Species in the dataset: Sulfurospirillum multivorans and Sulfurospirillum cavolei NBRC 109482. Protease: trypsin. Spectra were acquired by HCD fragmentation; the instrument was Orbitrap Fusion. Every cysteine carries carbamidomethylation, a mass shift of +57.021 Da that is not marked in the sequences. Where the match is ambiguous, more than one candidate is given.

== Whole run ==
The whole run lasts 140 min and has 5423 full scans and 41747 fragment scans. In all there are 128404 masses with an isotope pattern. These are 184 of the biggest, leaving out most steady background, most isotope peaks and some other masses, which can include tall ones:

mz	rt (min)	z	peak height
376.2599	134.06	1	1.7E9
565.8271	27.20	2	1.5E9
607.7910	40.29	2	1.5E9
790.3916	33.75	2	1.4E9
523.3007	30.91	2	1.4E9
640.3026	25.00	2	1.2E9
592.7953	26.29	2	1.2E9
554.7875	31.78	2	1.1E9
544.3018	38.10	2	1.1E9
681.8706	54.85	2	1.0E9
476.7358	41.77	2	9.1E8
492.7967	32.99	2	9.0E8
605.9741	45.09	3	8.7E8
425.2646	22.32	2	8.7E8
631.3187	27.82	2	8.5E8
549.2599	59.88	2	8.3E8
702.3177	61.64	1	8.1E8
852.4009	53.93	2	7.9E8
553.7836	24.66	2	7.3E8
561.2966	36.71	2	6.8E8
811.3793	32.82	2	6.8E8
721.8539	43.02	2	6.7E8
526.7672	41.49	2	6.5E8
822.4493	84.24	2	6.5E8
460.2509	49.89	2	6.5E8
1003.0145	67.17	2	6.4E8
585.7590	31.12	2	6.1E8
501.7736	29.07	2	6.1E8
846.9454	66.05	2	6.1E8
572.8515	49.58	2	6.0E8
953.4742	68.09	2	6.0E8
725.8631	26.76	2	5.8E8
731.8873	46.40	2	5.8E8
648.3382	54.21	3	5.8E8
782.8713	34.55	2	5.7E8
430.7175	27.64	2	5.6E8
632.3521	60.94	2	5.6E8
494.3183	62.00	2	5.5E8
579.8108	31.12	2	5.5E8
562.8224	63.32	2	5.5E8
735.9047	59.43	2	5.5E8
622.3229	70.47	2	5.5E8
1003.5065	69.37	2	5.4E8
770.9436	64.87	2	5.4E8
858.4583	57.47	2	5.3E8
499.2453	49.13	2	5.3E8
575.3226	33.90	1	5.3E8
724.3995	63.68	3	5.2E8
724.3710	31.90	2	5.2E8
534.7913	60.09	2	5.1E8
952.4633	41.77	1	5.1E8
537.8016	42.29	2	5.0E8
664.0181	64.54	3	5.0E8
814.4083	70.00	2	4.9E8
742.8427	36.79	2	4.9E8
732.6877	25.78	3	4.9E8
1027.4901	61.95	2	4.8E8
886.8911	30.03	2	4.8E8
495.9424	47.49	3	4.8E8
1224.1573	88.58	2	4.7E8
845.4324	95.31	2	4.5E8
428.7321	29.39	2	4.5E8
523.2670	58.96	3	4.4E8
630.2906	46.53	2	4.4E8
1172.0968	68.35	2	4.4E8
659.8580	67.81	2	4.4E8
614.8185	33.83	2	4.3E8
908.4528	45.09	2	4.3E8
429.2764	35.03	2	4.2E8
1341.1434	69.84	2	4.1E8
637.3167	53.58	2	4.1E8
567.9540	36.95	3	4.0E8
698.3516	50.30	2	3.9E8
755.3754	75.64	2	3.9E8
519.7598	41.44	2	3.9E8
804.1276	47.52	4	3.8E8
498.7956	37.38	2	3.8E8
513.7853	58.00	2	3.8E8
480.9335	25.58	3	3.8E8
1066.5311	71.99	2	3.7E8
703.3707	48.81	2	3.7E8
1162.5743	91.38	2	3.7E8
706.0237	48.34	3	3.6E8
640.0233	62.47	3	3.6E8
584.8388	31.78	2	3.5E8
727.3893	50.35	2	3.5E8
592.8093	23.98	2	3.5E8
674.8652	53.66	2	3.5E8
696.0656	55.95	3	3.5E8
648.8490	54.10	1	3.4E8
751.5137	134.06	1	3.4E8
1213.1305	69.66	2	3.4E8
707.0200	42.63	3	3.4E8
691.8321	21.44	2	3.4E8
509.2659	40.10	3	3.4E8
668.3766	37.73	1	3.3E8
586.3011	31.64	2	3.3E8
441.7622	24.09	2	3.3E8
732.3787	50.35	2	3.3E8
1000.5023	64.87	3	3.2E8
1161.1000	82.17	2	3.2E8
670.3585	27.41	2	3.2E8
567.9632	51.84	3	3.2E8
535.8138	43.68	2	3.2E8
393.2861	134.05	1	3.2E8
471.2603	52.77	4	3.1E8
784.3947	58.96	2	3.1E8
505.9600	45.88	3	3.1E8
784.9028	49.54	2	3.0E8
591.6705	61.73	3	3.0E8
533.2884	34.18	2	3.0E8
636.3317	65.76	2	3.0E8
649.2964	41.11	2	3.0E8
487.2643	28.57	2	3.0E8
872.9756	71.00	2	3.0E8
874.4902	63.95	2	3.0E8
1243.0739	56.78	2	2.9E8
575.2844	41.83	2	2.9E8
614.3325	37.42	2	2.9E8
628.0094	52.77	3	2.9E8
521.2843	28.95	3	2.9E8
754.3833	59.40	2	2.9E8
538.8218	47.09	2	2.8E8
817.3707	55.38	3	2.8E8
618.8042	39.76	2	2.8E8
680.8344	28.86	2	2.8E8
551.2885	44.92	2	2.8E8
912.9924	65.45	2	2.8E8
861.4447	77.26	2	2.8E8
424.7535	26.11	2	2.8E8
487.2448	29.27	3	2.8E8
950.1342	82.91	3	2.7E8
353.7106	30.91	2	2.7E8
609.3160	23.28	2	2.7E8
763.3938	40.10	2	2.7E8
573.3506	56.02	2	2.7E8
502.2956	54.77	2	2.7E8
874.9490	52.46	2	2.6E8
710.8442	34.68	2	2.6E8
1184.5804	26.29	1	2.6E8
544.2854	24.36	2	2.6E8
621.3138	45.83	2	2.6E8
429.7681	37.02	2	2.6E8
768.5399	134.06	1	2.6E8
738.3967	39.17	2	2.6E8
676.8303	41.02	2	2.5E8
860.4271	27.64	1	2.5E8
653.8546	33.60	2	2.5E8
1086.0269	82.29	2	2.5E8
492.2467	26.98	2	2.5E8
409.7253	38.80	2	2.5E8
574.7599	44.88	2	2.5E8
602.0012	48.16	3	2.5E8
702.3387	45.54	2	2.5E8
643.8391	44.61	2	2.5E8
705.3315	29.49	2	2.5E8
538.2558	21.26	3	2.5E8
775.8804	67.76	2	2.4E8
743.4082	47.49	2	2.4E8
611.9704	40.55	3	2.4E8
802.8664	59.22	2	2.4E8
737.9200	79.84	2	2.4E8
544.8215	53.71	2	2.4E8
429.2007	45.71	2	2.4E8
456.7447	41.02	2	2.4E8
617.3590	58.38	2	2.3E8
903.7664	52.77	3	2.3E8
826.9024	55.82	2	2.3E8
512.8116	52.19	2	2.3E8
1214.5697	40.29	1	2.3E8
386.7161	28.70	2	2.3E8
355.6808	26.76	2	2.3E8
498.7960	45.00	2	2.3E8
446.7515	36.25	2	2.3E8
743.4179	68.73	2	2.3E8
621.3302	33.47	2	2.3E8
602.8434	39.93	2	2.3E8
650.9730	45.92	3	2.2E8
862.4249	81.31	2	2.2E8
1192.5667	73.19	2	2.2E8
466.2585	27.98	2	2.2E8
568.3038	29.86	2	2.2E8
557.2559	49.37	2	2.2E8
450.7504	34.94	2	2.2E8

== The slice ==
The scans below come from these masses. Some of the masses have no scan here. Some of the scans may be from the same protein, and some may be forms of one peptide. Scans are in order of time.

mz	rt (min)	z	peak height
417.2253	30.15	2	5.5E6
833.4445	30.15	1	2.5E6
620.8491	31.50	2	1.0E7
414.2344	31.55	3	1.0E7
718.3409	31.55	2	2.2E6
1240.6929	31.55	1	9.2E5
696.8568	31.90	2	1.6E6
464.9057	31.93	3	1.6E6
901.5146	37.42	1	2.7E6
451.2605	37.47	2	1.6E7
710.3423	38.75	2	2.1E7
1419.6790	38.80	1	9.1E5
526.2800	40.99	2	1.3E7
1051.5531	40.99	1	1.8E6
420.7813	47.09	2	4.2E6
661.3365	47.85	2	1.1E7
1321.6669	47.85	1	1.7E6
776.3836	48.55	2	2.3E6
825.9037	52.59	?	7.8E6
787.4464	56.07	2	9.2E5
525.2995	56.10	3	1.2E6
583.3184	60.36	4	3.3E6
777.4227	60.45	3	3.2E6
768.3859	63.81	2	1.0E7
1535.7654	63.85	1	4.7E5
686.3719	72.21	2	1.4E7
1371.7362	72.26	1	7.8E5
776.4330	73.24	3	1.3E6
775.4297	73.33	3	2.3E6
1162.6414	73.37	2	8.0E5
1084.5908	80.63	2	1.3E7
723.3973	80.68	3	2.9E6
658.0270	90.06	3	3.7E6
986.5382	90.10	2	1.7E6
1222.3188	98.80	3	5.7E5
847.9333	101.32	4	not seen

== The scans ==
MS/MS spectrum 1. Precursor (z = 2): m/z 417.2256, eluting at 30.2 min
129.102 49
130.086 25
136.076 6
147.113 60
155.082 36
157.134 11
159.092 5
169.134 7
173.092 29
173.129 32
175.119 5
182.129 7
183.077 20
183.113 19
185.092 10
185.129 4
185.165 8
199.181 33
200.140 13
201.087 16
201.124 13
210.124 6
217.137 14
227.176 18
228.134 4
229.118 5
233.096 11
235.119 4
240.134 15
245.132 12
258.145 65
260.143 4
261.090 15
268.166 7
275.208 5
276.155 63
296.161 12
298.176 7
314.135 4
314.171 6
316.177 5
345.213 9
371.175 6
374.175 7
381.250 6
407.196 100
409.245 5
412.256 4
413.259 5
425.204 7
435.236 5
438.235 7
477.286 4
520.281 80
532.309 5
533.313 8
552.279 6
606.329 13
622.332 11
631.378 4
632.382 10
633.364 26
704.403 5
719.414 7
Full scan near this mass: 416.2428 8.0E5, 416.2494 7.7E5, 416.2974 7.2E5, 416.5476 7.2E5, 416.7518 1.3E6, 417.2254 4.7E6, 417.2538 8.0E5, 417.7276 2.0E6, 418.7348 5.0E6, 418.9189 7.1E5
Sequence: EALLMEK
Chance of being right: 99%
Source protein: Chaperone protein ClpB (clpB, A0AA86AP25)
Explained peaks: 129.102 is y1-H2O; 130.086 is y1-NH3; 147.113 is y1; 157.134 is int(AL-CO); 173.092 is a2; 183.077 is b2-H2O; 185.129 is int(AL); 199.181 is int(LL-CO); 201.087 is b2; 217.137 is int(LM-CO); 227.176 is int(LL); 233.096 is int(ME-CO); 245.132 is int(LM); 258.145 is y2-H2O; 261.090 is int(ME); 276.155 is y2; 296.161 is b3-H2O; 314.171 is b3; 374.175 is int(LME); 407.196 is y3; 409.245 is b4-H2O; 520.281 is y4; 633.364 is y5; 704.403 is y6

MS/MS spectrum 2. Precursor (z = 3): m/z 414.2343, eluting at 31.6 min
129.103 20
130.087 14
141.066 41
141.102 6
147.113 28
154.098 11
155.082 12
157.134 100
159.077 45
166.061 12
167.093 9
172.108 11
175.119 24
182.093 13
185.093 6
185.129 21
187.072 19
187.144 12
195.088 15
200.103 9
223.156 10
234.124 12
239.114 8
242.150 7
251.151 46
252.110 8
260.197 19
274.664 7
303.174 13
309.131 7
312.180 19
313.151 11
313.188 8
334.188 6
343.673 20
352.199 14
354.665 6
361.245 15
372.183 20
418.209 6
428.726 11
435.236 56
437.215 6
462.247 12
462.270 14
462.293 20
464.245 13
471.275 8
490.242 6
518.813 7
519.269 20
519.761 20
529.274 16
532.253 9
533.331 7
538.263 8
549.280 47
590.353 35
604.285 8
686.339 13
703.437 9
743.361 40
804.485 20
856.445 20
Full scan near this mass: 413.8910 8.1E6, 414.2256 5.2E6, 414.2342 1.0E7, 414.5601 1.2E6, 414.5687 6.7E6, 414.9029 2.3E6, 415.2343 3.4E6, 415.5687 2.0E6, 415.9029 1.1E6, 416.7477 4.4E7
Sequence: GELHTIGATTLK
Chance of being right: 99%
Source protein: Chaperone protein ClpB (clpB, A0AA86AP25)
Explained peaks: 129.103 is y1-H2O; 130.087 is y1-NH3; 147.113 is y1; 159.077 is a2; 187.072 is b2; 242.150 is int(IGA); 260.197 is y2; 334.188 is int(LHT-H2O); 352.199 is int(LHT); 361.245 is y3; 437.215 is b4; 462.270 is y9-H2O++; 462.293 is y4; 471.275 is y9++; 518.813 is y10-H2O++; 533.331 is y5; 538.263 is b5; 590.353 is y6; 703.437 is y7; 804.485 is y8
Probable second peptide in the scan: ALQALGHNPYR, 3+, precursor 413.89. Ions: 175.119 is y1; 185.129 is b2; 313.188 is b3; 435.236 is y3; 549.280 is y4; 686.339 is y5; 743.361 is y6; 856.445 is y7

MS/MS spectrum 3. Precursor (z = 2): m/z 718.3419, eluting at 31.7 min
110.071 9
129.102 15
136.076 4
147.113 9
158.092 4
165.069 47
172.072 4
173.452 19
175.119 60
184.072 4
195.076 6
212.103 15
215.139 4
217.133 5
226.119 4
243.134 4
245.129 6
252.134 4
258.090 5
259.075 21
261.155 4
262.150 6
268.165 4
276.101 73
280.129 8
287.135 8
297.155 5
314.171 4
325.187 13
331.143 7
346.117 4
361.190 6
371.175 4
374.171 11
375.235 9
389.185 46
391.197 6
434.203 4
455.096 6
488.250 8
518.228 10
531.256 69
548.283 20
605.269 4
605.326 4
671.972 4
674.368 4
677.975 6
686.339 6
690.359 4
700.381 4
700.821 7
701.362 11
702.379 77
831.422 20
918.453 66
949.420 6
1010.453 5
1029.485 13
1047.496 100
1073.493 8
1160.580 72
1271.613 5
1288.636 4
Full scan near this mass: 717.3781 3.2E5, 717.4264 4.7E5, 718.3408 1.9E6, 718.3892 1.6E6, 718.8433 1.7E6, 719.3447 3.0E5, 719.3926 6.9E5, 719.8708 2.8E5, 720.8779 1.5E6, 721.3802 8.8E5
Sequence: M(ox)QIESEPTELSR
Chance of being right: 99%
Source protein: Chaperone protein ClpB (clpB, A0AA86AP25)
Explained peaks: 158.092 is y1-NH3; 175.119 is y1; 212.103 is b2-CH4SO; 215.139 is int(IE-CO); 243.134 is int(IE); 258.090 is b2-H2O; 259.075 is b2-NH3; 262.150 is y2; 276.101 is b2; 325.187 is b3-CH4SO; 361.190 is a3; 371.175 is b3-H2O; 375.235 is y3; 389.185 is b3; 518.228 is b4; 605.326 is y5; 686.339 is prec-CH4SO++; 702.379 is y6; 831.422 is y7; 918.453 is y8; 1029.485 is y9-H2O; 1047.496 is y9; 1160.580 is y10; 1271.613 is y11-NH3; 1288.636 is y11

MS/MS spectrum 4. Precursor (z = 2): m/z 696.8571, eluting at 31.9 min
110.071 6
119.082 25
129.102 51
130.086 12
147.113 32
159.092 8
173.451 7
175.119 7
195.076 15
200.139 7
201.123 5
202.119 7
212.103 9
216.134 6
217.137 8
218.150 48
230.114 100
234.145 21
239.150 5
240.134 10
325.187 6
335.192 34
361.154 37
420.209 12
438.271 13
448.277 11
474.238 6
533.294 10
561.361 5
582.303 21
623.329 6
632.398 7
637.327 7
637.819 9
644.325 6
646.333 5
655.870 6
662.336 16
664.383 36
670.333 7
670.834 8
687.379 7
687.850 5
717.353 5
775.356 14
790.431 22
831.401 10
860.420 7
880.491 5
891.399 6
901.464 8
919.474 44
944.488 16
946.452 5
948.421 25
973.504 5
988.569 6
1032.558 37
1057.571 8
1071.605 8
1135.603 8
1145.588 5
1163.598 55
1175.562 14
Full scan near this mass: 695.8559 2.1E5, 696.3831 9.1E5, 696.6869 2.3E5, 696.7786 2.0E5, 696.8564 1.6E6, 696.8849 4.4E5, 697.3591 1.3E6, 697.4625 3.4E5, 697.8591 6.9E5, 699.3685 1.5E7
Sequence: TQMIEKELSDAK
Chance of being right: 99%
Source protein: Chaperone protein ClpB (clpB, A0AA86AP25)
Explained peaks: 129.102 is y1-H2O; 130.086 is y1-NH3; 147.113 is y1; 200.139 is y2-H2O; 201.123 is y2-NH3; 202.119 is a2; 212.103 is b2-H2O; 218.150 is y2; 230.114 is b2; 361.154 is b3; 420.209 is y4; 474.238 is b4; 533.294 is y5; 582.303 is y10++; 637.327 is y11-H2O++; 637.819 is y11-NH3++; 644.325 is y6-H2O; 646.333 is y11++; 662.336 is y6; 687.850 is prec-H2O++; 790.431 is y7; 860.420 is b7; 901.464 is y8-H2O; 919.474 is y8; 973.504 is b8; 1032.558 is y9; 1145.588 is y10-H2O; 1163.598 is y10; 1175.562 is b10
Probable second peptide in the scan: KQM(ox)ENLALITSK, 2+, precursor 696.38. Ions: 234.145 is y2; 335.192 is y3; 448.277 is y4; 561.361 is y5; 632.398 is y6; 831.401 is b7; 944.488 is b8; 988.569 is y9; 1057.571 is b9; 1135.603 is y10

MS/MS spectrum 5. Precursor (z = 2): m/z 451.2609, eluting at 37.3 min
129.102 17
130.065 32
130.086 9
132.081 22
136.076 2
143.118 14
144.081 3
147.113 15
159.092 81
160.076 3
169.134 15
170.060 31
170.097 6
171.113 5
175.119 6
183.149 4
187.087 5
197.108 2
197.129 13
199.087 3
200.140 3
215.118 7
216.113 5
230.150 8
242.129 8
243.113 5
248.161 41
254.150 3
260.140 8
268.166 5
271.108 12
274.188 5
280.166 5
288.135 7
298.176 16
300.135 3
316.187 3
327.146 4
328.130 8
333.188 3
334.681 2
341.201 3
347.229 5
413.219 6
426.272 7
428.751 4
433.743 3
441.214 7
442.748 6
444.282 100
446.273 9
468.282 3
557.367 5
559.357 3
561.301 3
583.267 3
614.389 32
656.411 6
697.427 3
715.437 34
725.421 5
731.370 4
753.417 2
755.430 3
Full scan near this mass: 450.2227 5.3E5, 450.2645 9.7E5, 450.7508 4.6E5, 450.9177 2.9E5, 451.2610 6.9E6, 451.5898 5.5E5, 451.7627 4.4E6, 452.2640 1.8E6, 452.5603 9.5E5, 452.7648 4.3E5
Sequence: WTGIPVTK
Chance of being right: 99%
Source protein: Chaperone protein ClpB (clpB, A0AA86AP25)
Explained peaks: 129.102 is y1-H2O; 130.086 is y1-NH3; 143.118 is int(GI-CO); 147.113 is y1; 159.092 is W immonium; 169.134 is int(PV-CO); 171.113 is int(GI); 197.129 is int(PV); 230.150 is y2-H2O; 248.161 is y2; 260.140 is a2; 268.166 is int(GIP); 280.166 is int(PVT-H2O); 288.135 is b2; 298.176 is int(PVT); 327.146 is b3-H2O; 347.229 is y3; 426.272 is y4-H2O; 442.748 is prec-NH3++; 444.282 is y4; 557.367 is y5; 614.389 is y6; 697.427 is y7-H2O; 715.437 is y7

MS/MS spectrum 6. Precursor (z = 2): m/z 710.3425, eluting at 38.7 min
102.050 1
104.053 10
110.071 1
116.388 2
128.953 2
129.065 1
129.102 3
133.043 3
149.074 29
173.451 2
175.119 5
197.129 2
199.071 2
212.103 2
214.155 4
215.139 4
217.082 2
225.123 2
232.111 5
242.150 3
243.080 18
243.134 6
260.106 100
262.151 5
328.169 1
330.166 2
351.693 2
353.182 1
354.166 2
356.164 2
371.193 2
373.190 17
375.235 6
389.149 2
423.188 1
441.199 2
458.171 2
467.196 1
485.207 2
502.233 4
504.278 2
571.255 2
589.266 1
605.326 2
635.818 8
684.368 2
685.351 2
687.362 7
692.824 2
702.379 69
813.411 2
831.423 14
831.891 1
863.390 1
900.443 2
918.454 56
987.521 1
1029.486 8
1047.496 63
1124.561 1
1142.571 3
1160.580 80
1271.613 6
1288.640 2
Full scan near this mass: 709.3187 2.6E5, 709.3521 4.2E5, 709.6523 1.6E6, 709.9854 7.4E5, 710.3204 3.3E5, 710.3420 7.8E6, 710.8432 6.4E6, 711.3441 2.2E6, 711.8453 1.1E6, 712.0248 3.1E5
Relative to scan 3, the neutral mass is about 16.00 Da lighter. The peaks in common include that scan's y3, y5, y6, y7, y8, y9, y10 and y11. Shifted by that mass: scan 3's b2 to 260.106, b3 to 373.190, b4 to 502.233.
Sequence: MQIESEPTELSR
Chance of being right: 99%
Source protein: Chaperone protein ClpB (clpB, A0AA86AP25)
Explained peaks: 104.053 is M immonium; 175.119 is y1; 199.071 is int(ES-H2O); 214.155 is int(QI-CO); 215.139 is int(IE-CO); 217.082 is int(ES); 225.123 is int(IE-H2O); 232.111 is a2; 242.150 is int(QI); 243.080 is b2-NH3; 243.134 is int(IE); 260.106 is b2; 262.151 is y2; 330.166 is int(IES); 351.693 is y6++; 353.182 is int(QIE-H2O); 356.164 is b3-NH3; 371.193 is int(QIE); 373.190 is b3; 375.235 is y3; 485.207 is b4-NH3; 502.233 is b4; 504.278 is y4; 571.255 is b5-H2O; 589.266 is b5; 605.326 is y5; 635.818 is y11-H2O++; 684.368 is y6-H2O; 685.351 is y6-NH3; 702.379 is y6; 813.411 is y7-H2O; 831.423 is y7; 900.443 is y8-H2O; 918.454 is y8; 1029.486 is y9-H2O; 1047.496 is y9; 1142.571 is y10-H2O; 1160.580 is y10; 1271.613 is y11-NH3; 1288.640 is y11

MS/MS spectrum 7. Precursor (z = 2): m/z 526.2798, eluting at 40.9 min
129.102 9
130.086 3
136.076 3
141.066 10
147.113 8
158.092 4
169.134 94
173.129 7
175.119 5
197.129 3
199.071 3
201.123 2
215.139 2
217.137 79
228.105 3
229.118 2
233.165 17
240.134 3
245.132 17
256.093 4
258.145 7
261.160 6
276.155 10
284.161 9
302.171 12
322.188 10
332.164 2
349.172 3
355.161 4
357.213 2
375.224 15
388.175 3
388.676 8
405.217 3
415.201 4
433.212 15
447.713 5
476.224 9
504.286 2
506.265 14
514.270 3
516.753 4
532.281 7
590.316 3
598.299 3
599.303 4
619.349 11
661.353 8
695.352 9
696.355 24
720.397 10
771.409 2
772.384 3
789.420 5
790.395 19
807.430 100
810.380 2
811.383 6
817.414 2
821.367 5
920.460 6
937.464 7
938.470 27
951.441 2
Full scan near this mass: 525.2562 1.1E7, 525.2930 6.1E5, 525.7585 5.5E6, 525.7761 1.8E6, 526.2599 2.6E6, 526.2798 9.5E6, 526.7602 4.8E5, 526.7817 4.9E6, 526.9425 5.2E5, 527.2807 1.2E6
Sequence: LMSTLMVEK
Chance of being right: 99%
Source protein: Chaperone protein ClpB (clpB, A0AA86AP25)
Explained peaks: 129.102 is y1-H2O; 130.086 is y1-NH3; 147.113 is y1; 197.129 is int(TL-H2O); 201.123 is int(VE-CO); 215.139 is int(TL); 217.137 is a2; 229.118 is int(VE); 245.132 is b2; 258.145 is y2-H2O; 276.155 is y2; 284.161 is int(STL-H2O); 302.171 is int(STL); 332.164 is b3; 357.213 is y3-H2O; 375.224 is y3; 405.217 is a4; 415.201 is b4-H2O; 433.212 is b4; 506.265 is y4; 619.349 is y5; 720.397 is y6; 789.420 is y7-H2O; 790.395 is y7-NH3; 807.430 is y7; 920.460 is y8-H2O; 938.470 is y8

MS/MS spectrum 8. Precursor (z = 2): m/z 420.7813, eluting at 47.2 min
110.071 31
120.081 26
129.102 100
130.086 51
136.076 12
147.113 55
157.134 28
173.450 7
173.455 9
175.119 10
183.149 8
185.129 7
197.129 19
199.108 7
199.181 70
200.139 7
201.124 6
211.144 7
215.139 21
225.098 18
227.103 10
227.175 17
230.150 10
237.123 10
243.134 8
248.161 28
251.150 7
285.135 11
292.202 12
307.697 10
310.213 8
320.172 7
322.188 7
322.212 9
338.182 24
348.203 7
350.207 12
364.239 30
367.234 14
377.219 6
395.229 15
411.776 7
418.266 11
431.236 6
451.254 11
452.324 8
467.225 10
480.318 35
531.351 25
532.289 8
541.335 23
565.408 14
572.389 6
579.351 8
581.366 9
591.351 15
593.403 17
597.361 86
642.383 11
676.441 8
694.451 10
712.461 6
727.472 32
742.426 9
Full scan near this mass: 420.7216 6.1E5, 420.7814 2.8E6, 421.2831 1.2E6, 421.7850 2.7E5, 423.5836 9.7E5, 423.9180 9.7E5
Sequence: none found

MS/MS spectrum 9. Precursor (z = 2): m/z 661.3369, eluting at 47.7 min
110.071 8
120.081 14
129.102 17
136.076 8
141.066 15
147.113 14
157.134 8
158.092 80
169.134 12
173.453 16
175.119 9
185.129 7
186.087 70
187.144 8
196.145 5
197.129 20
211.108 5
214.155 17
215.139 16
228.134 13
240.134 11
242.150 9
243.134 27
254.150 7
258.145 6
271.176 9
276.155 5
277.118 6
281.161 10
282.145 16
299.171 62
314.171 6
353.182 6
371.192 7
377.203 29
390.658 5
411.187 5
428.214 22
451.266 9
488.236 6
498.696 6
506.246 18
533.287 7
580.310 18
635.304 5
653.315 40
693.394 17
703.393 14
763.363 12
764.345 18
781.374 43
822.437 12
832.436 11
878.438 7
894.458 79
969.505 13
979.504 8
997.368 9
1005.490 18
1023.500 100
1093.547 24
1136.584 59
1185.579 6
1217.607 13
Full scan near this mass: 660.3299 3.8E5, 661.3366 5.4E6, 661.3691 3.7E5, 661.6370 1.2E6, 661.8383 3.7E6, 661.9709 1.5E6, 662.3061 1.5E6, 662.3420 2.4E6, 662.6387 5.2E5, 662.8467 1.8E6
Sequence: NALEIQFETEK
Chance of being right: 99%
Source protein: Chaperone protein ClpB (clpB, A0AA86AP25)
Explained peaks: 120.081 is F immonium; 129.102 is y1-H2O; 147.113 is y1; 157.134 is int(AL-CO); 158.092 is a2; 185.129 is int(AL); 186.087 is b2; 214.155 is int(IQ-CO); 215.139 is int(LE-CO); 242.150 is int(IQ); 243.134 is int(LE); 258.145 is y2-H2O; 271.176 is a3; 276.155 is y2; 277.118 is int(FE); 281.161 is b3-H2O; 282.145 is b3-NH3; 299.171 is b3; 314.171 is int(ALE); 353.182 is int(EIQ-H2O); 371.192 is int(EIQ); 377.203 is y3; 411.187 is b4-NH3; 428.214 is b4; 488.236 is y4-H2O; 506.246 is y4; 635.304 is y5-H2O; 653.315 is y5; 763.363 is y6-H2O; 764.345 is y6-NH3; 781.374 is y6; 894.458 is y7; 1005.490 is y8-H2O; 1023.500 is y8; 1136.584 is y9

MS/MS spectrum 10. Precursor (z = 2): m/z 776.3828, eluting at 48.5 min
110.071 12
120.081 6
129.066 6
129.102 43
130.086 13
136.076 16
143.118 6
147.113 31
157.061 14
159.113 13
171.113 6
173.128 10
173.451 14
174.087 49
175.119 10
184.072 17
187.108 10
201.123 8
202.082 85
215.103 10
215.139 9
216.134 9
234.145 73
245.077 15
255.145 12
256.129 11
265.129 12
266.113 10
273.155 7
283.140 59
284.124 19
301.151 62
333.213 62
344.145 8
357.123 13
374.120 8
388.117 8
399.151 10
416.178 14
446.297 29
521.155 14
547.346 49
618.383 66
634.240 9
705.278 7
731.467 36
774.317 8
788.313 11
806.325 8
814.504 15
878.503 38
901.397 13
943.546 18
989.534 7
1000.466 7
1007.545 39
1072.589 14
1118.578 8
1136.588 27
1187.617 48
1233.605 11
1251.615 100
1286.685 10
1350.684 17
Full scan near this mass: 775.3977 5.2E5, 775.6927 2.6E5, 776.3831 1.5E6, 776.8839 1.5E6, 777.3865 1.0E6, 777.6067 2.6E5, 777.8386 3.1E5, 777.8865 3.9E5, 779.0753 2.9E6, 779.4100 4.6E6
Sequence: NSVDEEM(ox)IATIVSK
Chance of being right: 99%
Source protein: Chaperone protein ClpB (clpB, A0AA86AP25)
Explained peaks: 129.102 is y1-H2O; 130.086 is y1-NH3; 147.113 is y1; 159.113 is int(SV-CO); 174.087 is a2; 184.072 is b2-H2O; 187.108 is int(SV); 202.082 is b2; 215.103 is int(VD); 215.139 is int(TI); 216.134 is y2-H2O; 234.145 is y2; 245.077 is int(DE); 273.155 is a3; 283.140 is b3-H2O; 284.124 is b3-NH3; 301.151 is b3; 333.213 is y3; 344.145 is int(VDE); 374.120 is int(DEE); 399.151 is b4-NH3; 416.178 is b4; 446.297 is y4; 521.155 is int(DEEM(ox)); 547.346 is y5; 618.383 is y6; 731.467 is y7; 814.504 is y8-CH4SO; 878.503 is y8; 943.546 is y9-CH4SO; 989.534 is y9-H2O; 1007.545 is y9; 1072.589 is y10-CH4SO; 1118.578 is y10-H2O; 1136.588 is y10; 1187.617 is y11-CH4SO; 1233.605 is y11-H2O; 1251.615 is y11; 1286.685 is y12-CH4SO; 1350.684 is y12

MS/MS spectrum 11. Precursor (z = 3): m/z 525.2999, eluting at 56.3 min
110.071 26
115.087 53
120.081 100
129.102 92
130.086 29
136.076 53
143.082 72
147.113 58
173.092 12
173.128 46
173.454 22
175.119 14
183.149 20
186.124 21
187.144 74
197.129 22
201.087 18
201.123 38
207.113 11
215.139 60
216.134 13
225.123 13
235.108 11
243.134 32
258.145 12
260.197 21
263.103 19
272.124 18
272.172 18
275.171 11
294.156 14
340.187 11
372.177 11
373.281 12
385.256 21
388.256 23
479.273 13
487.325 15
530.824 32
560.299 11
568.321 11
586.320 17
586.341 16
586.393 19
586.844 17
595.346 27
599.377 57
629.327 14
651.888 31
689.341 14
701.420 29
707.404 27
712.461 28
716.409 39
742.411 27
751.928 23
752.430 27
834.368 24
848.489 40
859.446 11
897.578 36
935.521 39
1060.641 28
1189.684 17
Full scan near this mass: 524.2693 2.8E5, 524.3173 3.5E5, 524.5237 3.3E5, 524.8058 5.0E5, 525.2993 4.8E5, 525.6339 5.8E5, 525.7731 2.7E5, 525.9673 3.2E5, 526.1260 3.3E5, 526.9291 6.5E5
Sequence: AAEIEYGKLPELLK
Chance of being right: 99%
Source protein: Chaperone protein ClpB (clpB, A0AA86AP25)
Explained peaks: 115.087 is a2; 129.102 is y1-H2O; 130.086 is y1-NH3; 136.076 is Y immonium; 143.082 is b2; 147.113 is y1; 173.092 is int(AE-CO); 186.124 is int(GK); 187.144 is y3++; 201.087 is int(AE); 215.139 is int(EI-CO); 225.123 is int(EI-H2O); 243.134 is int(EI); 260.197 is y2; 272.124 is b3; 340.187 is int(LPE); 372.177 is int(EIE); 373.281 is y3; 530.824 is y9++; 586.341 is y10-H2O++; 586.844 is y10-H2O++ iso1; 595.346 is y10++; 599.377 is y5; 651.888 is y11++; 707.404 is y12-H2O++; 712.461 is y6; 716.409 is y12++; 751.928 is y13++; 752.430 is y13++ iso1; 897.578 is y8; 1060.641 is y9; 1189.684 is y10

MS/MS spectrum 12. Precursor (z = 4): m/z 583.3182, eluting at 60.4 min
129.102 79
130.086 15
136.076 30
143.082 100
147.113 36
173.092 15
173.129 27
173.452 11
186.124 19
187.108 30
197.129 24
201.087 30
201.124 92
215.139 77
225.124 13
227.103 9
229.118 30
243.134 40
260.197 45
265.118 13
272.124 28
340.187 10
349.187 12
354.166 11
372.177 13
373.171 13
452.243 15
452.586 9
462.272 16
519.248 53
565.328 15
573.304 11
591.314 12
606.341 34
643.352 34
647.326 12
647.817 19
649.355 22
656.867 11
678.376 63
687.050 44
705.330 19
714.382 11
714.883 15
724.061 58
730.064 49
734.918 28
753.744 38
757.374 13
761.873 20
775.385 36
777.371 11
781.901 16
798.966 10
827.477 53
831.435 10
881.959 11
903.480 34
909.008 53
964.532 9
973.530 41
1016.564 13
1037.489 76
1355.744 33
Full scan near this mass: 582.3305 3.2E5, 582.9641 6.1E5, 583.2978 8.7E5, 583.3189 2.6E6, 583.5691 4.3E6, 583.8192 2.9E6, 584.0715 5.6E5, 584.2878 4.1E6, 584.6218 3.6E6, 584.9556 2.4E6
Relative to scan 11, the neutral mass is about 756.37 Da heavier. Shared peaks include scan 11's b2, b3, y1 and y2. Moved by the same mass, divided by the ion's charge: scan 11's y3++ to 565.328 (y9++ here), y5 to 1355.744 (y11 here), y9++ to 909.008 (y15++ here), y10++ to 973.530 (y16++ here).
Sequence: AAEIEYGKLPELLKQEEELK
Chance of being right: 99%
Source protein: Chaperone protein ClpB (clpB, A0AA86AP25)
Explained peaks: 129.102 is y1-H2O; 130.086 is y1-NH3; 136.076 is Y immonium; 143.082 is b2; 147.113 is y1; 173.092 is int(AE-CO); 186.124 is int(GK); 201.087 is int(AE); 215.139 is int(EI-CO); 225.124 is int(EI-H2O); 227.103 is int(PE); 243.134 is int(EI); 260.197 is y2; 272.124 is b3; 340.187 is int(LPE); 349.187 is int(YGK); 354.166 is int(EIE-H2O); 372.177 is int(EIE); 452.243 is y7++; 452.586 is y11+++; 462.272 is int(YGKL); 565.328 is y9++; 606.341 is y15+++; 647.326 is y5; 649.355 is y16+++; 678.376 is y11++; 687.050 is y17+++; 730.064 is y18+++; 734.918 is y12++; 753.744 is y19+++; 757.374 is y6-H2O; 775.385 is y6; 798.966 is y13++; 827.477 is y14++; 903.480 is y7; 909.008 is y15++; 964.532 is y16-H2O++; 973.530 is y16++; 1016.564 is y8; 1355.744 is y11

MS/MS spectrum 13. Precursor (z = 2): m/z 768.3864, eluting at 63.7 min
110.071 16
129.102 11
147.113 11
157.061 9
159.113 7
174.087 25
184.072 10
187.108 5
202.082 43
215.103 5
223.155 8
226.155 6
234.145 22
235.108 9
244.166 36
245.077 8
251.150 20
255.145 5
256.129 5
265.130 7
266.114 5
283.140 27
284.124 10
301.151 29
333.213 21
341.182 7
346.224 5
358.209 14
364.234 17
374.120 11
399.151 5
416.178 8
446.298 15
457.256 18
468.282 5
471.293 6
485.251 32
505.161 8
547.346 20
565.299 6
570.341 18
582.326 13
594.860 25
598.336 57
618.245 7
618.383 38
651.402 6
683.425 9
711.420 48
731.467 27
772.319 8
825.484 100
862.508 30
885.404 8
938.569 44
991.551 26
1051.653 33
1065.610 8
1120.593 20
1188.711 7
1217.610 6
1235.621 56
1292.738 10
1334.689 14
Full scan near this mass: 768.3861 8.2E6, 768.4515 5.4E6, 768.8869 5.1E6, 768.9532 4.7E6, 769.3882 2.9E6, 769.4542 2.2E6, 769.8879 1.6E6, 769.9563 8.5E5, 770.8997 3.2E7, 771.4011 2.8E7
Compared with scan 10, this peptide measures about 15.99 Da lighter. Recurring here: scan 10's b4, y1, y2, y3, y4, y5, y6 and y7. Shifted by that mass: scan 10's y8 to 862.508, y9 to 991.551, y10 to 1120.593, y11 to 1235.621, y12 to 1334.689.
Sequence: NSVDEEMIATIVSK
Chance of being right: 99%
Source protein: Chaperone protein ClpB (clpB, A0AA86AP25)
Explained peaks: 129.102 is y1-H2O; 147.113 is y1; 159.113 is int(SV-CO); 174.087 is a2; 184.072 is b2-H2O; 187.108 is int(SV); 202.082 is b2; 215.103 is int(VD); 234.145 is y2; 245.077 is int(DE); 283.140 is b3-H2O; 284.124 is b3-NH3; 301.151 is b3; 333.213 is y3; 374.120 is int(DEE); 399.151 is b4-NH3; 416.178 is b4; 446.298 is y4; 505.161 is int(DEEM); 547.346 is y5; 618.383 is y6; 731.467 is y7; 862.508 is y8; 991.551 is y9; 1120.593 is y10; 1217.610 is y11-H2O; 1235.621 is y11; 1334.689 is y12
Probable second peptide in the scan: YALHLIPSGILNPK, 2+, precursor 768.45. Ions: 235.108 is b2; 244.166 is y2; 358.209 is y3; 471.293 is y4; 485.251 is b4; 598.336 is b5; 711.420 is b6; 825.484 is y8; 938.569 is y9; 1051.653 is y10; 1065.610 is b10; 1188.711 is y11; 1292.738 is b12

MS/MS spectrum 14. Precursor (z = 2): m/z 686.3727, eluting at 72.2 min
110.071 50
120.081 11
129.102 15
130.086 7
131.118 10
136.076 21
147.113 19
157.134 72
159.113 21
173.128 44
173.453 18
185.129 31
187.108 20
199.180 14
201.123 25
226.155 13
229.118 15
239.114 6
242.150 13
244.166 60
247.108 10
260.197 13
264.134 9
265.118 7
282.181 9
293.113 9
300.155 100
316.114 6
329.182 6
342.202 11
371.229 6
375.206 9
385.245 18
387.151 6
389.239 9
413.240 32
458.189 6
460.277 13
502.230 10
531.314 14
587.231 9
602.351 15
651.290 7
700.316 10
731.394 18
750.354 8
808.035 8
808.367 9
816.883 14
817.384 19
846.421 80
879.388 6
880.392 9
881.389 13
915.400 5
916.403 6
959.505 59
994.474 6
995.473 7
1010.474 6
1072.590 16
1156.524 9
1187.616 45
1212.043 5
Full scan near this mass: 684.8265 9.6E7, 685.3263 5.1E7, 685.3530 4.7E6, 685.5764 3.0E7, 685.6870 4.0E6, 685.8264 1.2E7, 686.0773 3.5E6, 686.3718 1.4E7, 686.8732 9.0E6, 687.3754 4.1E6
Sequence: AIDLIDEAAAELK
Chance of being right: 99%
Source protein: Chaperone protein ClpB (clpB, A0AA86AP25)
Explained peaks: 129.102 is y1-H2O; 130.086 is y1-NH3; 147.113 is y1; 157.134 is a2; 185.129 is b2; 201.123 is int(ID-CO); 229.118 is int(ID); 260.197 is y2; 300.155 is b3; 316.114 is int(DEA); 342.202 is int(IDL); 371.229 is y3-H2O; 385.245 is a4; 387.151 is int(DEAA); 389.239 is y3; 413.240 is b4; 460.277 is y4; 531.314 is y5; 602.351 is y6; 731.394 is y7; 846.421 is y8; 959.505 is y9; 1072.590 is y10; 1187.616 is y11

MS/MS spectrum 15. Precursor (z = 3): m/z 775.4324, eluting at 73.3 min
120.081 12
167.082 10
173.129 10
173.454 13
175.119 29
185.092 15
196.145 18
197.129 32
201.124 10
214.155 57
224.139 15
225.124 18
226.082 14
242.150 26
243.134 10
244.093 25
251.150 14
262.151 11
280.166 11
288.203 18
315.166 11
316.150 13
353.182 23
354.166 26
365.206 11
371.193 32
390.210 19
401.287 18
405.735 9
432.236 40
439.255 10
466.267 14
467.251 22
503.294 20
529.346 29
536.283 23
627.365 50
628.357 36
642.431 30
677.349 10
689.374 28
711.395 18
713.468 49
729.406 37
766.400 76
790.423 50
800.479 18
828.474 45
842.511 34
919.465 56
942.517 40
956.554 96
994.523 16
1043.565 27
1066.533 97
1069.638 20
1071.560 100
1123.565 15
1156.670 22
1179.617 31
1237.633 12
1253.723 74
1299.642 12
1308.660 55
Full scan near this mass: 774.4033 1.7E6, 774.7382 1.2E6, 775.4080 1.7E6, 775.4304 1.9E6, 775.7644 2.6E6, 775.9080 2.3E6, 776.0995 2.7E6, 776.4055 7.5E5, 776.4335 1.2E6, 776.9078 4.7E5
Sequence: RFQPVTVNEPSINEALQILR
Chance of being right: 99%
Source protein: Chaperone protein ClpB (clpB, A0AA86AP25)
Explained peaks: 120.081 is F immonium; 167.082 is int(PS-H2O); 173.129 is int(VT-CO); 175.119 is y1; 185.092 is int(PS); 197.129 is int(PV); 201.124 is int(VT); 214.155 is int(LQ-CO); 226.082 is int(NE-H2O); 242.150 is int(LQ); 244.093 is int(NE); 288.203 is y2; 315.166 is int(TVN); 365.206 is b6++; 401.287 is y3; 405.735 is b7-H2O++; 432.236 is b3; 529.346 is y4; 536.283 is b9++; 627.365 is y11++; 628.357 is b5; 642.431 is y5; 711.395 is b6-H2O; 713.468 is y6; 729.406 is b6; 800.479 is a7; 828.474 is b7; 842.511 is y7; 942.517 is b8; 956.554 is y8; 1043.565 is a9; 1069.638 is y9; 1071.560 is b9; 1156.670 is y10; 1237.633 is b11-H2O; 1253.723 is y11
Probable second peptide in the scan: SDLLEGFLGTSVEGK, 2+, precursor 776.40. Ions: 316.150 is b3; 677.349 is y7; 994.523 is y10; 1123.565 is y11

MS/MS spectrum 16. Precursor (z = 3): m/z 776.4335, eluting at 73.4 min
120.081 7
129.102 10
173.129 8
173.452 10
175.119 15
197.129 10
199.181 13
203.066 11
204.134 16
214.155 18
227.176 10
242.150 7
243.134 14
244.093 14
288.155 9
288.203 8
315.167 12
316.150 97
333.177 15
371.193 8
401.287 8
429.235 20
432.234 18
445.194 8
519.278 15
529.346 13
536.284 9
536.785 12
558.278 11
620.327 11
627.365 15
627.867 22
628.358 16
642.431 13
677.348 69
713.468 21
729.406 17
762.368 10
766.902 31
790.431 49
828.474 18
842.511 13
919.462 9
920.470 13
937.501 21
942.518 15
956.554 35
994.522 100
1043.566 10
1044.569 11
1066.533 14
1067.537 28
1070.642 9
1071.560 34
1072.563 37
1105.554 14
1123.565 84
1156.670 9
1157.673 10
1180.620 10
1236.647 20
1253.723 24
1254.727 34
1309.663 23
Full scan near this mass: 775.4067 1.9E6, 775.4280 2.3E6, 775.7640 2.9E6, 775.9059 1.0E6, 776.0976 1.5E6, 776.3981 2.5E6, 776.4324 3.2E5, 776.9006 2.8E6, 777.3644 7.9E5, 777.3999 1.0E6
Sequence: RFQPVTVNEPSINEALQILR picked at isotope +3
Chance of being right: 99%
Source protein: Chaperone protein ClpB (clpB, A0AA86AP25)
Explained peaks: 120.081 is F immonium; 175.119 is y1; 288.203 is y2; 315.167 is int(TVN); 401.287 is y3; 432.234 is b3; 529.346 is y4; 536.284 is b9++; 536.785 is b9++ iso1; 627.365 is y11++; 627.867 is y11++ iso1; 628.358 is b5; 642.431 is y5; 713.468 is y6; 729.406 is b6; 828.474 is b7; 842.511 is y7; 942.518 is b8; 956.554 is y8; 1043.566 is a9; 1044.569 is a9 iso1; 1071.560 is b9; 1072.563 is b9 iso1; 1156.670 is y10; 1157.673 is y10 iso1; 1253.723 is y11; 1254.727 is y11 iso1

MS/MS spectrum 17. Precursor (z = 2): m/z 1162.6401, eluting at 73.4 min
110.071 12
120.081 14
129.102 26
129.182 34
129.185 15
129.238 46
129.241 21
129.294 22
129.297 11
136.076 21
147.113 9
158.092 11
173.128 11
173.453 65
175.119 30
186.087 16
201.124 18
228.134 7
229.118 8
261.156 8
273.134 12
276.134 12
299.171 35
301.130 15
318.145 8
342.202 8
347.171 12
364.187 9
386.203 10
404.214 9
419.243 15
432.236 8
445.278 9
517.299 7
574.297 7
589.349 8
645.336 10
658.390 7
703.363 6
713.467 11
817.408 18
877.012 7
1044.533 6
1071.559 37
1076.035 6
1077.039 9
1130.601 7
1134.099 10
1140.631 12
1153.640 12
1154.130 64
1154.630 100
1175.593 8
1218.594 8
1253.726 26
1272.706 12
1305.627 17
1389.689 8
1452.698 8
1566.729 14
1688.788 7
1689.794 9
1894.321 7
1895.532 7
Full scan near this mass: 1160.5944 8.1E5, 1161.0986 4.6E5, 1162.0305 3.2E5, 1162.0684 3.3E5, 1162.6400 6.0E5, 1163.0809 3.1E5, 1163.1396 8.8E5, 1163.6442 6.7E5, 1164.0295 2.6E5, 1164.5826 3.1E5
The same neutral mass as scan 15, at another charge and at about the same time. Shared peaks include that scan's b3, b9, y1, y6 and y11.
Sequence: RFQPVTVNEPSINEALQILR
Chance of being right: 60%
Alternatives: other (prob. 40%)
Source protein: Chaperone protein ClpB (clpB, A0AA86AP25), if the peptide is right
Explained peaks: 120.081 is F immonium; 158.092 is y1-NH3; 175.119 is y1; 432.236 is b3; 713.467 is y6; 1071.559 is b9; 1153.640 is prec-H2O++; 1154.130 is prec-NH3++; 1154.630 is prec-NH3++ iso1; 1253.726 is y11

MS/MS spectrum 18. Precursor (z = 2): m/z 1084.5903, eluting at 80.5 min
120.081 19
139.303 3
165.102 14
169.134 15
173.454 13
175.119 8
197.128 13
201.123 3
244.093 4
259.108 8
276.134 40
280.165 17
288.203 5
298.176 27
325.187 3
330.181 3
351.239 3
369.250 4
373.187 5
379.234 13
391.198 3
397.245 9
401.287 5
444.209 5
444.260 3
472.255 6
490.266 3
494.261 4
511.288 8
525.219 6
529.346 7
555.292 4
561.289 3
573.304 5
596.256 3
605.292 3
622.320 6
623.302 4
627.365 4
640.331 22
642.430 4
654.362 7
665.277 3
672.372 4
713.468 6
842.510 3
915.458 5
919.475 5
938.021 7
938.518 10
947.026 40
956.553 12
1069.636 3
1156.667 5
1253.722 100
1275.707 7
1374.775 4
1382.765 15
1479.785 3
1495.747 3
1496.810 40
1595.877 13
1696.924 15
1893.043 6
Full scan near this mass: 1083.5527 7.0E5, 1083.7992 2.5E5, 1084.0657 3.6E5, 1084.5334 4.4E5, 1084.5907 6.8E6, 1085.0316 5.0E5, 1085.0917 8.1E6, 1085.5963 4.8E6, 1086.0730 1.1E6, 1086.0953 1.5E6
Against scan 15, this peptide measures about 156.11 Da lighter. Shared peaks include that scan's y5, y6, y7, y8, y9, y10, y11 and y11++. Moved by the same mass: scan 15's b3 to 276.134 (b2 here), b5 to 472.255 (b4 here), b6 to 573.304 (b5 here), b7 to 672.372 (b6 here), b9 to 915.458 (b8 here).
Sequence: FQPVTVNEPSINEALQILR
Chance of being right: 99%
Source protein: Chaperone protein ClpB (clpB, A0AA86AP25)
Explained peaks: 120.081 is F immonium; 169.134 is int(PV-CO); 175.119 is y1; 197.128 is int(PV); 201.123 is int(VT); 244.093 is int(NE); 259.108 is b2-NH3; 276.134 is b2; 280.165 is int(PVT-H2O); 288.203 is y2; 298.176 is int(PVT); 325.187 is int(QPV); 373.187 is b3; 397.245 is int(PVTV); 401.287 is y3; 444.209 is int(TVNE); 444.260 is a4; 472.255 is b4; 511.288 is int(PVTVN); 529.346 is y4; 555.292 is b5-H2O; 573.304 is b5; 627.365 is y11++; 640.331 is int(PVTVNE); 642.430 is y5; 654.362 is b6-H2O; 672.372 is b6; 713.468 is y6; 842.510 is y7; 915.458 is b8; 938.021 is y17-H2O++; 938.518 is y17-NH3++; 947.026 is y17++; 956.553 is y8; 1069.636 is y9; 1156.667 is y10; 1253.722 is y11; 1382.765 is y12; 1479.785 is y13-NH3; 1496.810 is y13; 1595.877 is y14; 1696.924 is y15; 1893.043 is y17

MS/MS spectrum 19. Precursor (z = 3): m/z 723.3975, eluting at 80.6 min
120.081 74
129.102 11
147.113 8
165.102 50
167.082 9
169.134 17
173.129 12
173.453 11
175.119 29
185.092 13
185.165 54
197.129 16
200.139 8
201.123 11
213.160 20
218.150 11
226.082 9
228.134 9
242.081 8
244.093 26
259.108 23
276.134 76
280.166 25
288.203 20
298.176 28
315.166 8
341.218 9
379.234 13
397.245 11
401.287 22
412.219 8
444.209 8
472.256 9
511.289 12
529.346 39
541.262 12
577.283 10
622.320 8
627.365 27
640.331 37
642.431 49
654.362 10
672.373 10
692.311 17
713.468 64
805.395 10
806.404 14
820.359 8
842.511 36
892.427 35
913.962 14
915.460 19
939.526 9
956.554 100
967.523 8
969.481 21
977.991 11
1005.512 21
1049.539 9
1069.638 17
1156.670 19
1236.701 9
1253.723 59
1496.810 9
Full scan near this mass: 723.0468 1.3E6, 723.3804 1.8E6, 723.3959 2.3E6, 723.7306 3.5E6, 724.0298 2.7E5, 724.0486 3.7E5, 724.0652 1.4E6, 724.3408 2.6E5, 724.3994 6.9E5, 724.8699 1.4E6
The same neutral mass as scan 18, at another charge and at about the same time. Recurring here: scan 18's y6, y7, y8, y9, y10, y11, y11++ and y13.
Sequence: FQPVTVNEPSINEALQILR
Chance of being right: 99%
Source protein: Chaperone protein ClpB (clpB, A0AA86AP25)
Explained peaks: 120.081 is F immonium; 167.082 is int(PS-H2O); 169.134 is int(PV-CO); 173.129 is int(VT-CO); 175.119 is y1; 185.092 is int(PS); 197.129 is int(PV); 200.139 is int(IN-CO); 201.123 is int(VT); 226.082 is int(NE-H2O); 228.134 is int(IN); 244.093 is int(NE); 259.108 is b2-NH3; 276.134 is b2; 280.166 is int(PVT-H2O); 288.203 is y2; 298.176 is int(PVT); 315.166 is int(TVN); 397.245 is int(PVTV); 401.287 is y3; 412.219 is int(PSIN); 444.209 is int(TVNE); 472.256 is b4; 511.289 is int(PVTVN); 529.346 is y4; 541.262 is int(PSINE); 627.365 is y11++; 640.331 is int(PVTVNE); 642.431 is y5; 654.362 is b6-H2O; 672.373 is b6; 713.468 is y6; 842.511 is y7; 915.460 is b8; 939.526 is y8-NH3; 956.554 is y8; 1069.638 is y9; 1156.670 is y10; 1236.701 is y11-NH3; 1253.723 is y11; 1496.810 is y13
Probable second peptide in the scan: LVQAEVSHANILSIDTEEAK, 3+, precursor 723.05. Ions: 147.113 is y1; 213.160 is b2; 218.150 is y2; 341.218 is b3; 577.283 is y5; 692.311 is y6; 805.395 is y7; 892.427 is y8; 1005.512 is y9; 1049.539 is b10

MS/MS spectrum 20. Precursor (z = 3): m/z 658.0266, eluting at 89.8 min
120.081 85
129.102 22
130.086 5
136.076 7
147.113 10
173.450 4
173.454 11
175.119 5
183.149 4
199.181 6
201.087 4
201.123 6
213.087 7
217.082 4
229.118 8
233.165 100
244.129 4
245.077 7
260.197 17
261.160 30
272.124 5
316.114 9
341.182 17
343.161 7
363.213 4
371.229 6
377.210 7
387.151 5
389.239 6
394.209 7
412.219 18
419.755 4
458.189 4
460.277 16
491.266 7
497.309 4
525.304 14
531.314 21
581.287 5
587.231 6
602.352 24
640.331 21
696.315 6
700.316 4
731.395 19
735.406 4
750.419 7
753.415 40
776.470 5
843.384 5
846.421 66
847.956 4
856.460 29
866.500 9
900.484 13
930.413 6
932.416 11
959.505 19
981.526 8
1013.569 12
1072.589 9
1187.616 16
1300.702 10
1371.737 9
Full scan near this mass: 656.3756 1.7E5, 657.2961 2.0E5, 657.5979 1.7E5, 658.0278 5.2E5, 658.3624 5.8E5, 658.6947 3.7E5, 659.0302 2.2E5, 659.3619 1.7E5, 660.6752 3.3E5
Relative to scan 14, the neutral mass is about 600.33 Da heavier. Shared peaks include scan 14's y4, y5, y6, y7, y8, y9, y10 and y11. Moved by the same mass: that scan's b3 to 900.484 (b8 here), b4 to 1013.569 (b9 here).
Sequence: FLPDKAIDLIDEAAAELK
Chance of being right: 99%
Source protein: Chaperone protein ClpB (clpB, A0AA86AP25)
Explained peaks: 120.081 is F immonium; 129.102 is y1-H2O; 130.086 is y1-NH3; 147.113 is y1; 201.087 is int(EA); 201.123 is int(ID-CO); 213.087 is int(PD); 217.082 is int(DE-CO); 229.118 is int(ID); 233.165 is a2; 244.129 is int(DK); 245.077 is int(DE); 260.197 is y2; 261.160 is b2; 272.124 is int(EAA); 316.114 is int(DEA); 341.182 is int(PDK); 343.161 is int(EAAA); 371.229 is y3-H2O; 387.151 is int(DEAA); 389.239 is y3; 412.219 is int(PDKA); 460.277 is y4; 525.304 is int(PDKAI); 531.314 is y5; 602.352 is y6; 640.331 is int(PDKAID); 731.395 is y7; 750.419 is y14++; 846.421 is y8; 856.460 is y16++; 900.484 is b8; 959.505 is y9; 1013.569 is b9; 1072.589 is y10; 1187.616 is y11; 1300.702 is y12; 1371.737 is y13

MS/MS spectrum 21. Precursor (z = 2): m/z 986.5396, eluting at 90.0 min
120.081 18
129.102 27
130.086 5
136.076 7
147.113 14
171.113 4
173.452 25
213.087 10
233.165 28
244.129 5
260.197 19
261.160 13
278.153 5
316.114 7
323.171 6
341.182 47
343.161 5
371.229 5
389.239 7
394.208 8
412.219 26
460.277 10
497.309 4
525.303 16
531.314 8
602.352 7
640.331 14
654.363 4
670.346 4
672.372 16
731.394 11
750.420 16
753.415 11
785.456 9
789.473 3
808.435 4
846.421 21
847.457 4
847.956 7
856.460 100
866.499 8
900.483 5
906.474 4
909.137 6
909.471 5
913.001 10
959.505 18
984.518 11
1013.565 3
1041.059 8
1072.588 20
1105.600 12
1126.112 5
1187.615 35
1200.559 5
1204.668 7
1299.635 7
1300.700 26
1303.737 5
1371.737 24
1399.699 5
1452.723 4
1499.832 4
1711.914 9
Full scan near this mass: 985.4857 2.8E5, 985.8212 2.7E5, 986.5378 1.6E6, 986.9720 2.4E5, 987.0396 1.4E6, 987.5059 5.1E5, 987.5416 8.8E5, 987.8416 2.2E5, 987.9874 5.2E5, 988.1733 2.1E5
Same neutral mass as scan 20, in a different charge state and at about the same time. The peaks in common include that scan's y8, y9, y10, y11, y12, y13, y14++ and y16++.
Sequence: FLPDKAIDLIDEAAAELK
Chance of being right: 99%
Source protein: Chaperone protein ClpB (clpB, A0AA86AP25)
Explained peaks: 120.081 is F immonium; 129.102 is y1-H2O; 130.086 is y1-NH3; 147.113 is y1; 213.087 is int(PD); 233.165 is a2; 244.129 is int(DK); 260.197 is y2; 261.160 is b2; 316.114 is int(DEA); 341.182 is int(PDK); 343.161 is int(EAAA); 371.229 is y3-H2O; 389.239 is y3; 412.219 is int(PDKA); 460.277 is y4; 525.303 is int(PDKAI); 531.314 is y5; 602.352 is y6; 640.331 is int(PDKAID); 654.363 is b6-H2O; 672.372 is b6; 731.394 is y7; 750.420 is y14++; 785.456 is b7; 846.421 is y8; 847.457 is y16-H2O++; 847.956 is y16-H2O++ iso1; 856.460 is y16++; 900.483 is b8; 913.001 is y17++; 959.505 is y9; 1013.565 is b9; 1072.588 is y10; 1187.615 is y11; 1300.700 is y12; 1371.737 is y13; 1499.832 is y14; 1711.914 is y16

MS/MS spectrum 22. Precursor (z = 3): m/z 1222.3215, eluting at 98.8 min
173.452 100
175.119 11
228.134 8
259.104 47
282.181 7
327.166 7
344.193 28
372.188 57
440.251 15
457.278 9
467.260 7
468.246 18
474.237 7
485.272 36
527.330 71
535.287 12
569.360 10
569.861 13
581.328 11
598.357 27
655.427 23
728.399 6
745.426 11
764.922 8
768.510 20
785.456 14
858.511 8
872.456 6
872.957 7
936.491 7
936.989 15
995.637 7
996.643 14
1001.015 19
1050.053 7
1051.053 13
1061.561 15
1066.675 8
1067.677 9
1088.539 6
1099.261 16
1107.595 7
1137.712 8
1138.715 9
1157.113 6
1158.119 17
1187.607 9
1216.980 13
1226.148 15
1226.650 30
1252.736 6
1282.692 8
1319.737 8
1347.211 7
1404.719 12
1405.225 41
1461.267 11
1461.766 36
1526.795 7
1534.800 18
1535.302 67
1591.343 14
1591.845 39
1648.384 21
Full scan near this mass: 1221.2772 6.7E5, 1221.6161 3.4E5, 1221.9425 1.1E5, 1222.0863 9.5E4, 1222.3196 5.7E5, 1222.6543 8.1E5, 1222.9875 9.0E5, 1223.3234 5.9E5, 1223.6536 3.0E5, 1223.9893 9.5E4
Sequence: SGNIILFIDEIHTIVGAGASEGSMDAANILKPALAR
Chance of being right: 99%
Source protein: Chaperone protein ClpB (clpB, A0AA86AP25)
Explained peaks: 175.119 is y1; 228.134 is int(VGA); 259.104 is b3; 282.181 is int(PAL); 344.193 is a4; 372.188 is b4; 457.278 is a5; 467.260 is b5-H2O; 468.246 is b5-NH3; 485.272 is b5; 527.330 is y5; 569.360 is y11++; 569.861 is y11++ iso1; 581.328 is b6-NH3; 598.357 is b6; 655.427 is y6; 728.399 is b7-NH3; 745.426 is b7; 768.510 is y7; 858.511 is b8; 872.456 is y17++; 872.957 is y17++ iso1; 936.491 is y19++; 936.989 is y19++ iso1; 995.637 is y9; 1050.053 is y22++; 1066.675 is y10; 1067.677 is y10 iso1; 1137.712 is y11; 1138.715 is y11 iso1; 1157.113 is y24++; 1252.736 is y12

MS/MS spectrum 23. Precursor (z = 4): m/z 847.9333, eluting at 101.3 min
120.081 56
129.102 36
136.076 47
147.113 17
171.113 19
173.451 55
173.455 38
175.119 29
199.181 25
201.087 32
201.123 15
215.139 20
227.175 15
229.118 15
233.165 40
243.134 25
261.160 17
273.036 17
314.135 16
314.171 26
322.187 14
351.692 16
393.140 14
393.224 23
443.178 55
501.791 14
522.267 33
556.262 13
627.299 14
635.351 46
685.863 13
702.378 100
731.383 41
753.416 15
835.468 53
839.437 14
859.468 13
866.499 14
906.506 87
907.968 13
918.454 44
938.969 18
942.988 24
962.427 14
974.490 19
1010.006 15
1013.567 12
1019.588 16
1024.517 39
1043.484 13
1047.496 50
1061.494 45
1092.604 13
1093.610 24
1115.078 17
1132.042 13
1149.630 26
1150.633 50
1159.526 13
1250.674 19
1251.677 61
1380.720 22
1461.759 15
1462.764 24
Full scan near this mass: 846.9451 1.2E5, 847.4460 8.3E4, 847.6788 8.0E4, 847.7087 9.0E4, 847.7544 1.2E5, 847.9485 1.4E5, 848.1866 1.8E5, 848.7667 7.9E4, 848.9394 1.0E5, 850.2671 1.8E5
Against scan 3, this peptide measures about 1953.03 Da heavier. Recurring here: that scan's y1, y6, y8 and y9.
Sequence: FLPDKAIDLIDEAAAELKM(ox)QIESEPTELSR
Chance of being right: 90%
Source protein: Chaperone protein ClpB (clpB, A0AA86AP25)
Explained peaks: 120.081 is F immonium; 175.119 is y1; 233.165 is a2; 261.160 is b2; 314.135 is int(SEP); 314.171 is int(AEL); 351.692 is y6++; 443.178 is int(ESEP); 685.863 is b12++; 702.378 is y6; 918.454 is y8; 938.969 is y16++; 974.490 is y17++; 1010.006 is y18++; 1013.567 is b9; 1047.496 is y9; 1115.078 is b20++; 1132.042 is y20++

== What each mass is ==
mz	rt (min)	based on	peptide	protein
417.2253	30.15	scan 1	EALLMEK	clpB
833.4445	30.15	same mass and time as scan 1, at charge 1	EALLMEK	clpB
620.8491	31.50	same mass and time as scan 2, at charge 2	GELHTIGATTLK	clpB
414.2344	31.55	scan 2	GELHTIGATTLK	clpB
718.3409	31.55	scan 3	M(ox)QIESEPTELSR	clpB
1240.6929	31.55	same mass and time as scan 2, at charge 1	GELHTIGATTLK	clpB
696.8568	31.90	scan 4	TQMIEKELSDAK	clpB
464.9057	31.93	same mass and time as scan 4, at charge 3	TQMIEKELSDAK	clpB
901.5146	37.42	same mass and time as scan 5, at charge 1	WTGIPVTK	clpB
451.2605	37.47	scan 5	WTGIPVTK	clpB
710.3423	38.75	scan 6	MQIESEPTELSR	clpB
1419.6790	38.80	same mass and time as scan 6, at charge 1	MQIESEPTELSR	clpB
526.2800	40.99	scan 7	LMSTLMVEK	clpB
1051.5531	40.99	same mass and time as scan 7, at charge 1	LMSTLMVEK	clpB
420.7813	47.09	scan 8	unlabelled	-
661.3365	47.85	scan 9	NALEIQFETEK	clpB
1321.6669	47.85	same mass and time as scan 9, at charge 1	NALEIQFETEK	clpB
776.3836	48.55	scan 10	NSVDEEM(ox)IATIVSK	clpB
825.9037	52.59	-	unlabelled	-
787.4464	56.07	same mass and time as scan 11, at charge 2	AAEIEYGKLPELLK	clpB
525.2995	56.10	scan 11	AAEIEYGKLPELLK	clpB
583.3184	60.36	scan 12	AAEIEYGKLPELLKQEEELK	clpB
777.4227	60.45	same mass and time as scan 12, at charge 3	AAEIEYGKLPELLKQEEELK	clpB
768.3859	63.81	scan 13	NSVDEEMIATIVSK	clpB
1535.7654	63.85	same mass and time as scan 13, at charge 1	NSVDEEMIATIVSK	clpB
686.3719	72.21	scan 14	AIDLIDEAAAELK	clpB
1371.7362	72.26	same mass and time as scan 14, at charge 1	AIDLIDEAAAELK	clpB
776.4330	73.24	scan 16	RFQPVTVNEPSINEALQILR picked at isotope +3	clpB
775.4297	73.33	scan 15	RFQPVTVNEPSINEALQILR	clpB
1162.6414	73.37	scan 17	RFQPVTVNEPSINEALQILR (uncertain)	clpB, if the peptide is right
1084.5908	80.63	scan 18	FQPVTVNEPSINEALQILR	clpB
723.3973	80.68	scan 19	FQPVTVNEPSINEALQILR	clpB
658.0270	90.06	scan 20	FLPDKAIDLIDEAAAELK	clpB
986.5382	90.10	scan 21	FLPDKAIDLIDEAAAELK	clpB
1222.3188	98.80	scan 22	SGNIILFIDEIHTIVGAGASEGSMDAANILKPALAR	clpB
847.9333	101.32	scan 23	FLPDKAIDLIDEAAAELKM(ox)QIESEPTELSR	clpB

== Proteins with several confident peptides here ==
- Scans 1, 2, 3, 4, 5, 6, 7, 9, 10, 11, 12, 13, 14, 15, 16, 18, 19, 20, 21, 22 and 23: 16 peptides of Chaperone protein ClpB (clpB, A0AA86AP25). These scans cover residues 270-317, 332-351, 385-414, 418-433, 441-452, 456-466, 498-517 and 532-553 of its 857 residues. Scan 17 may belong here too.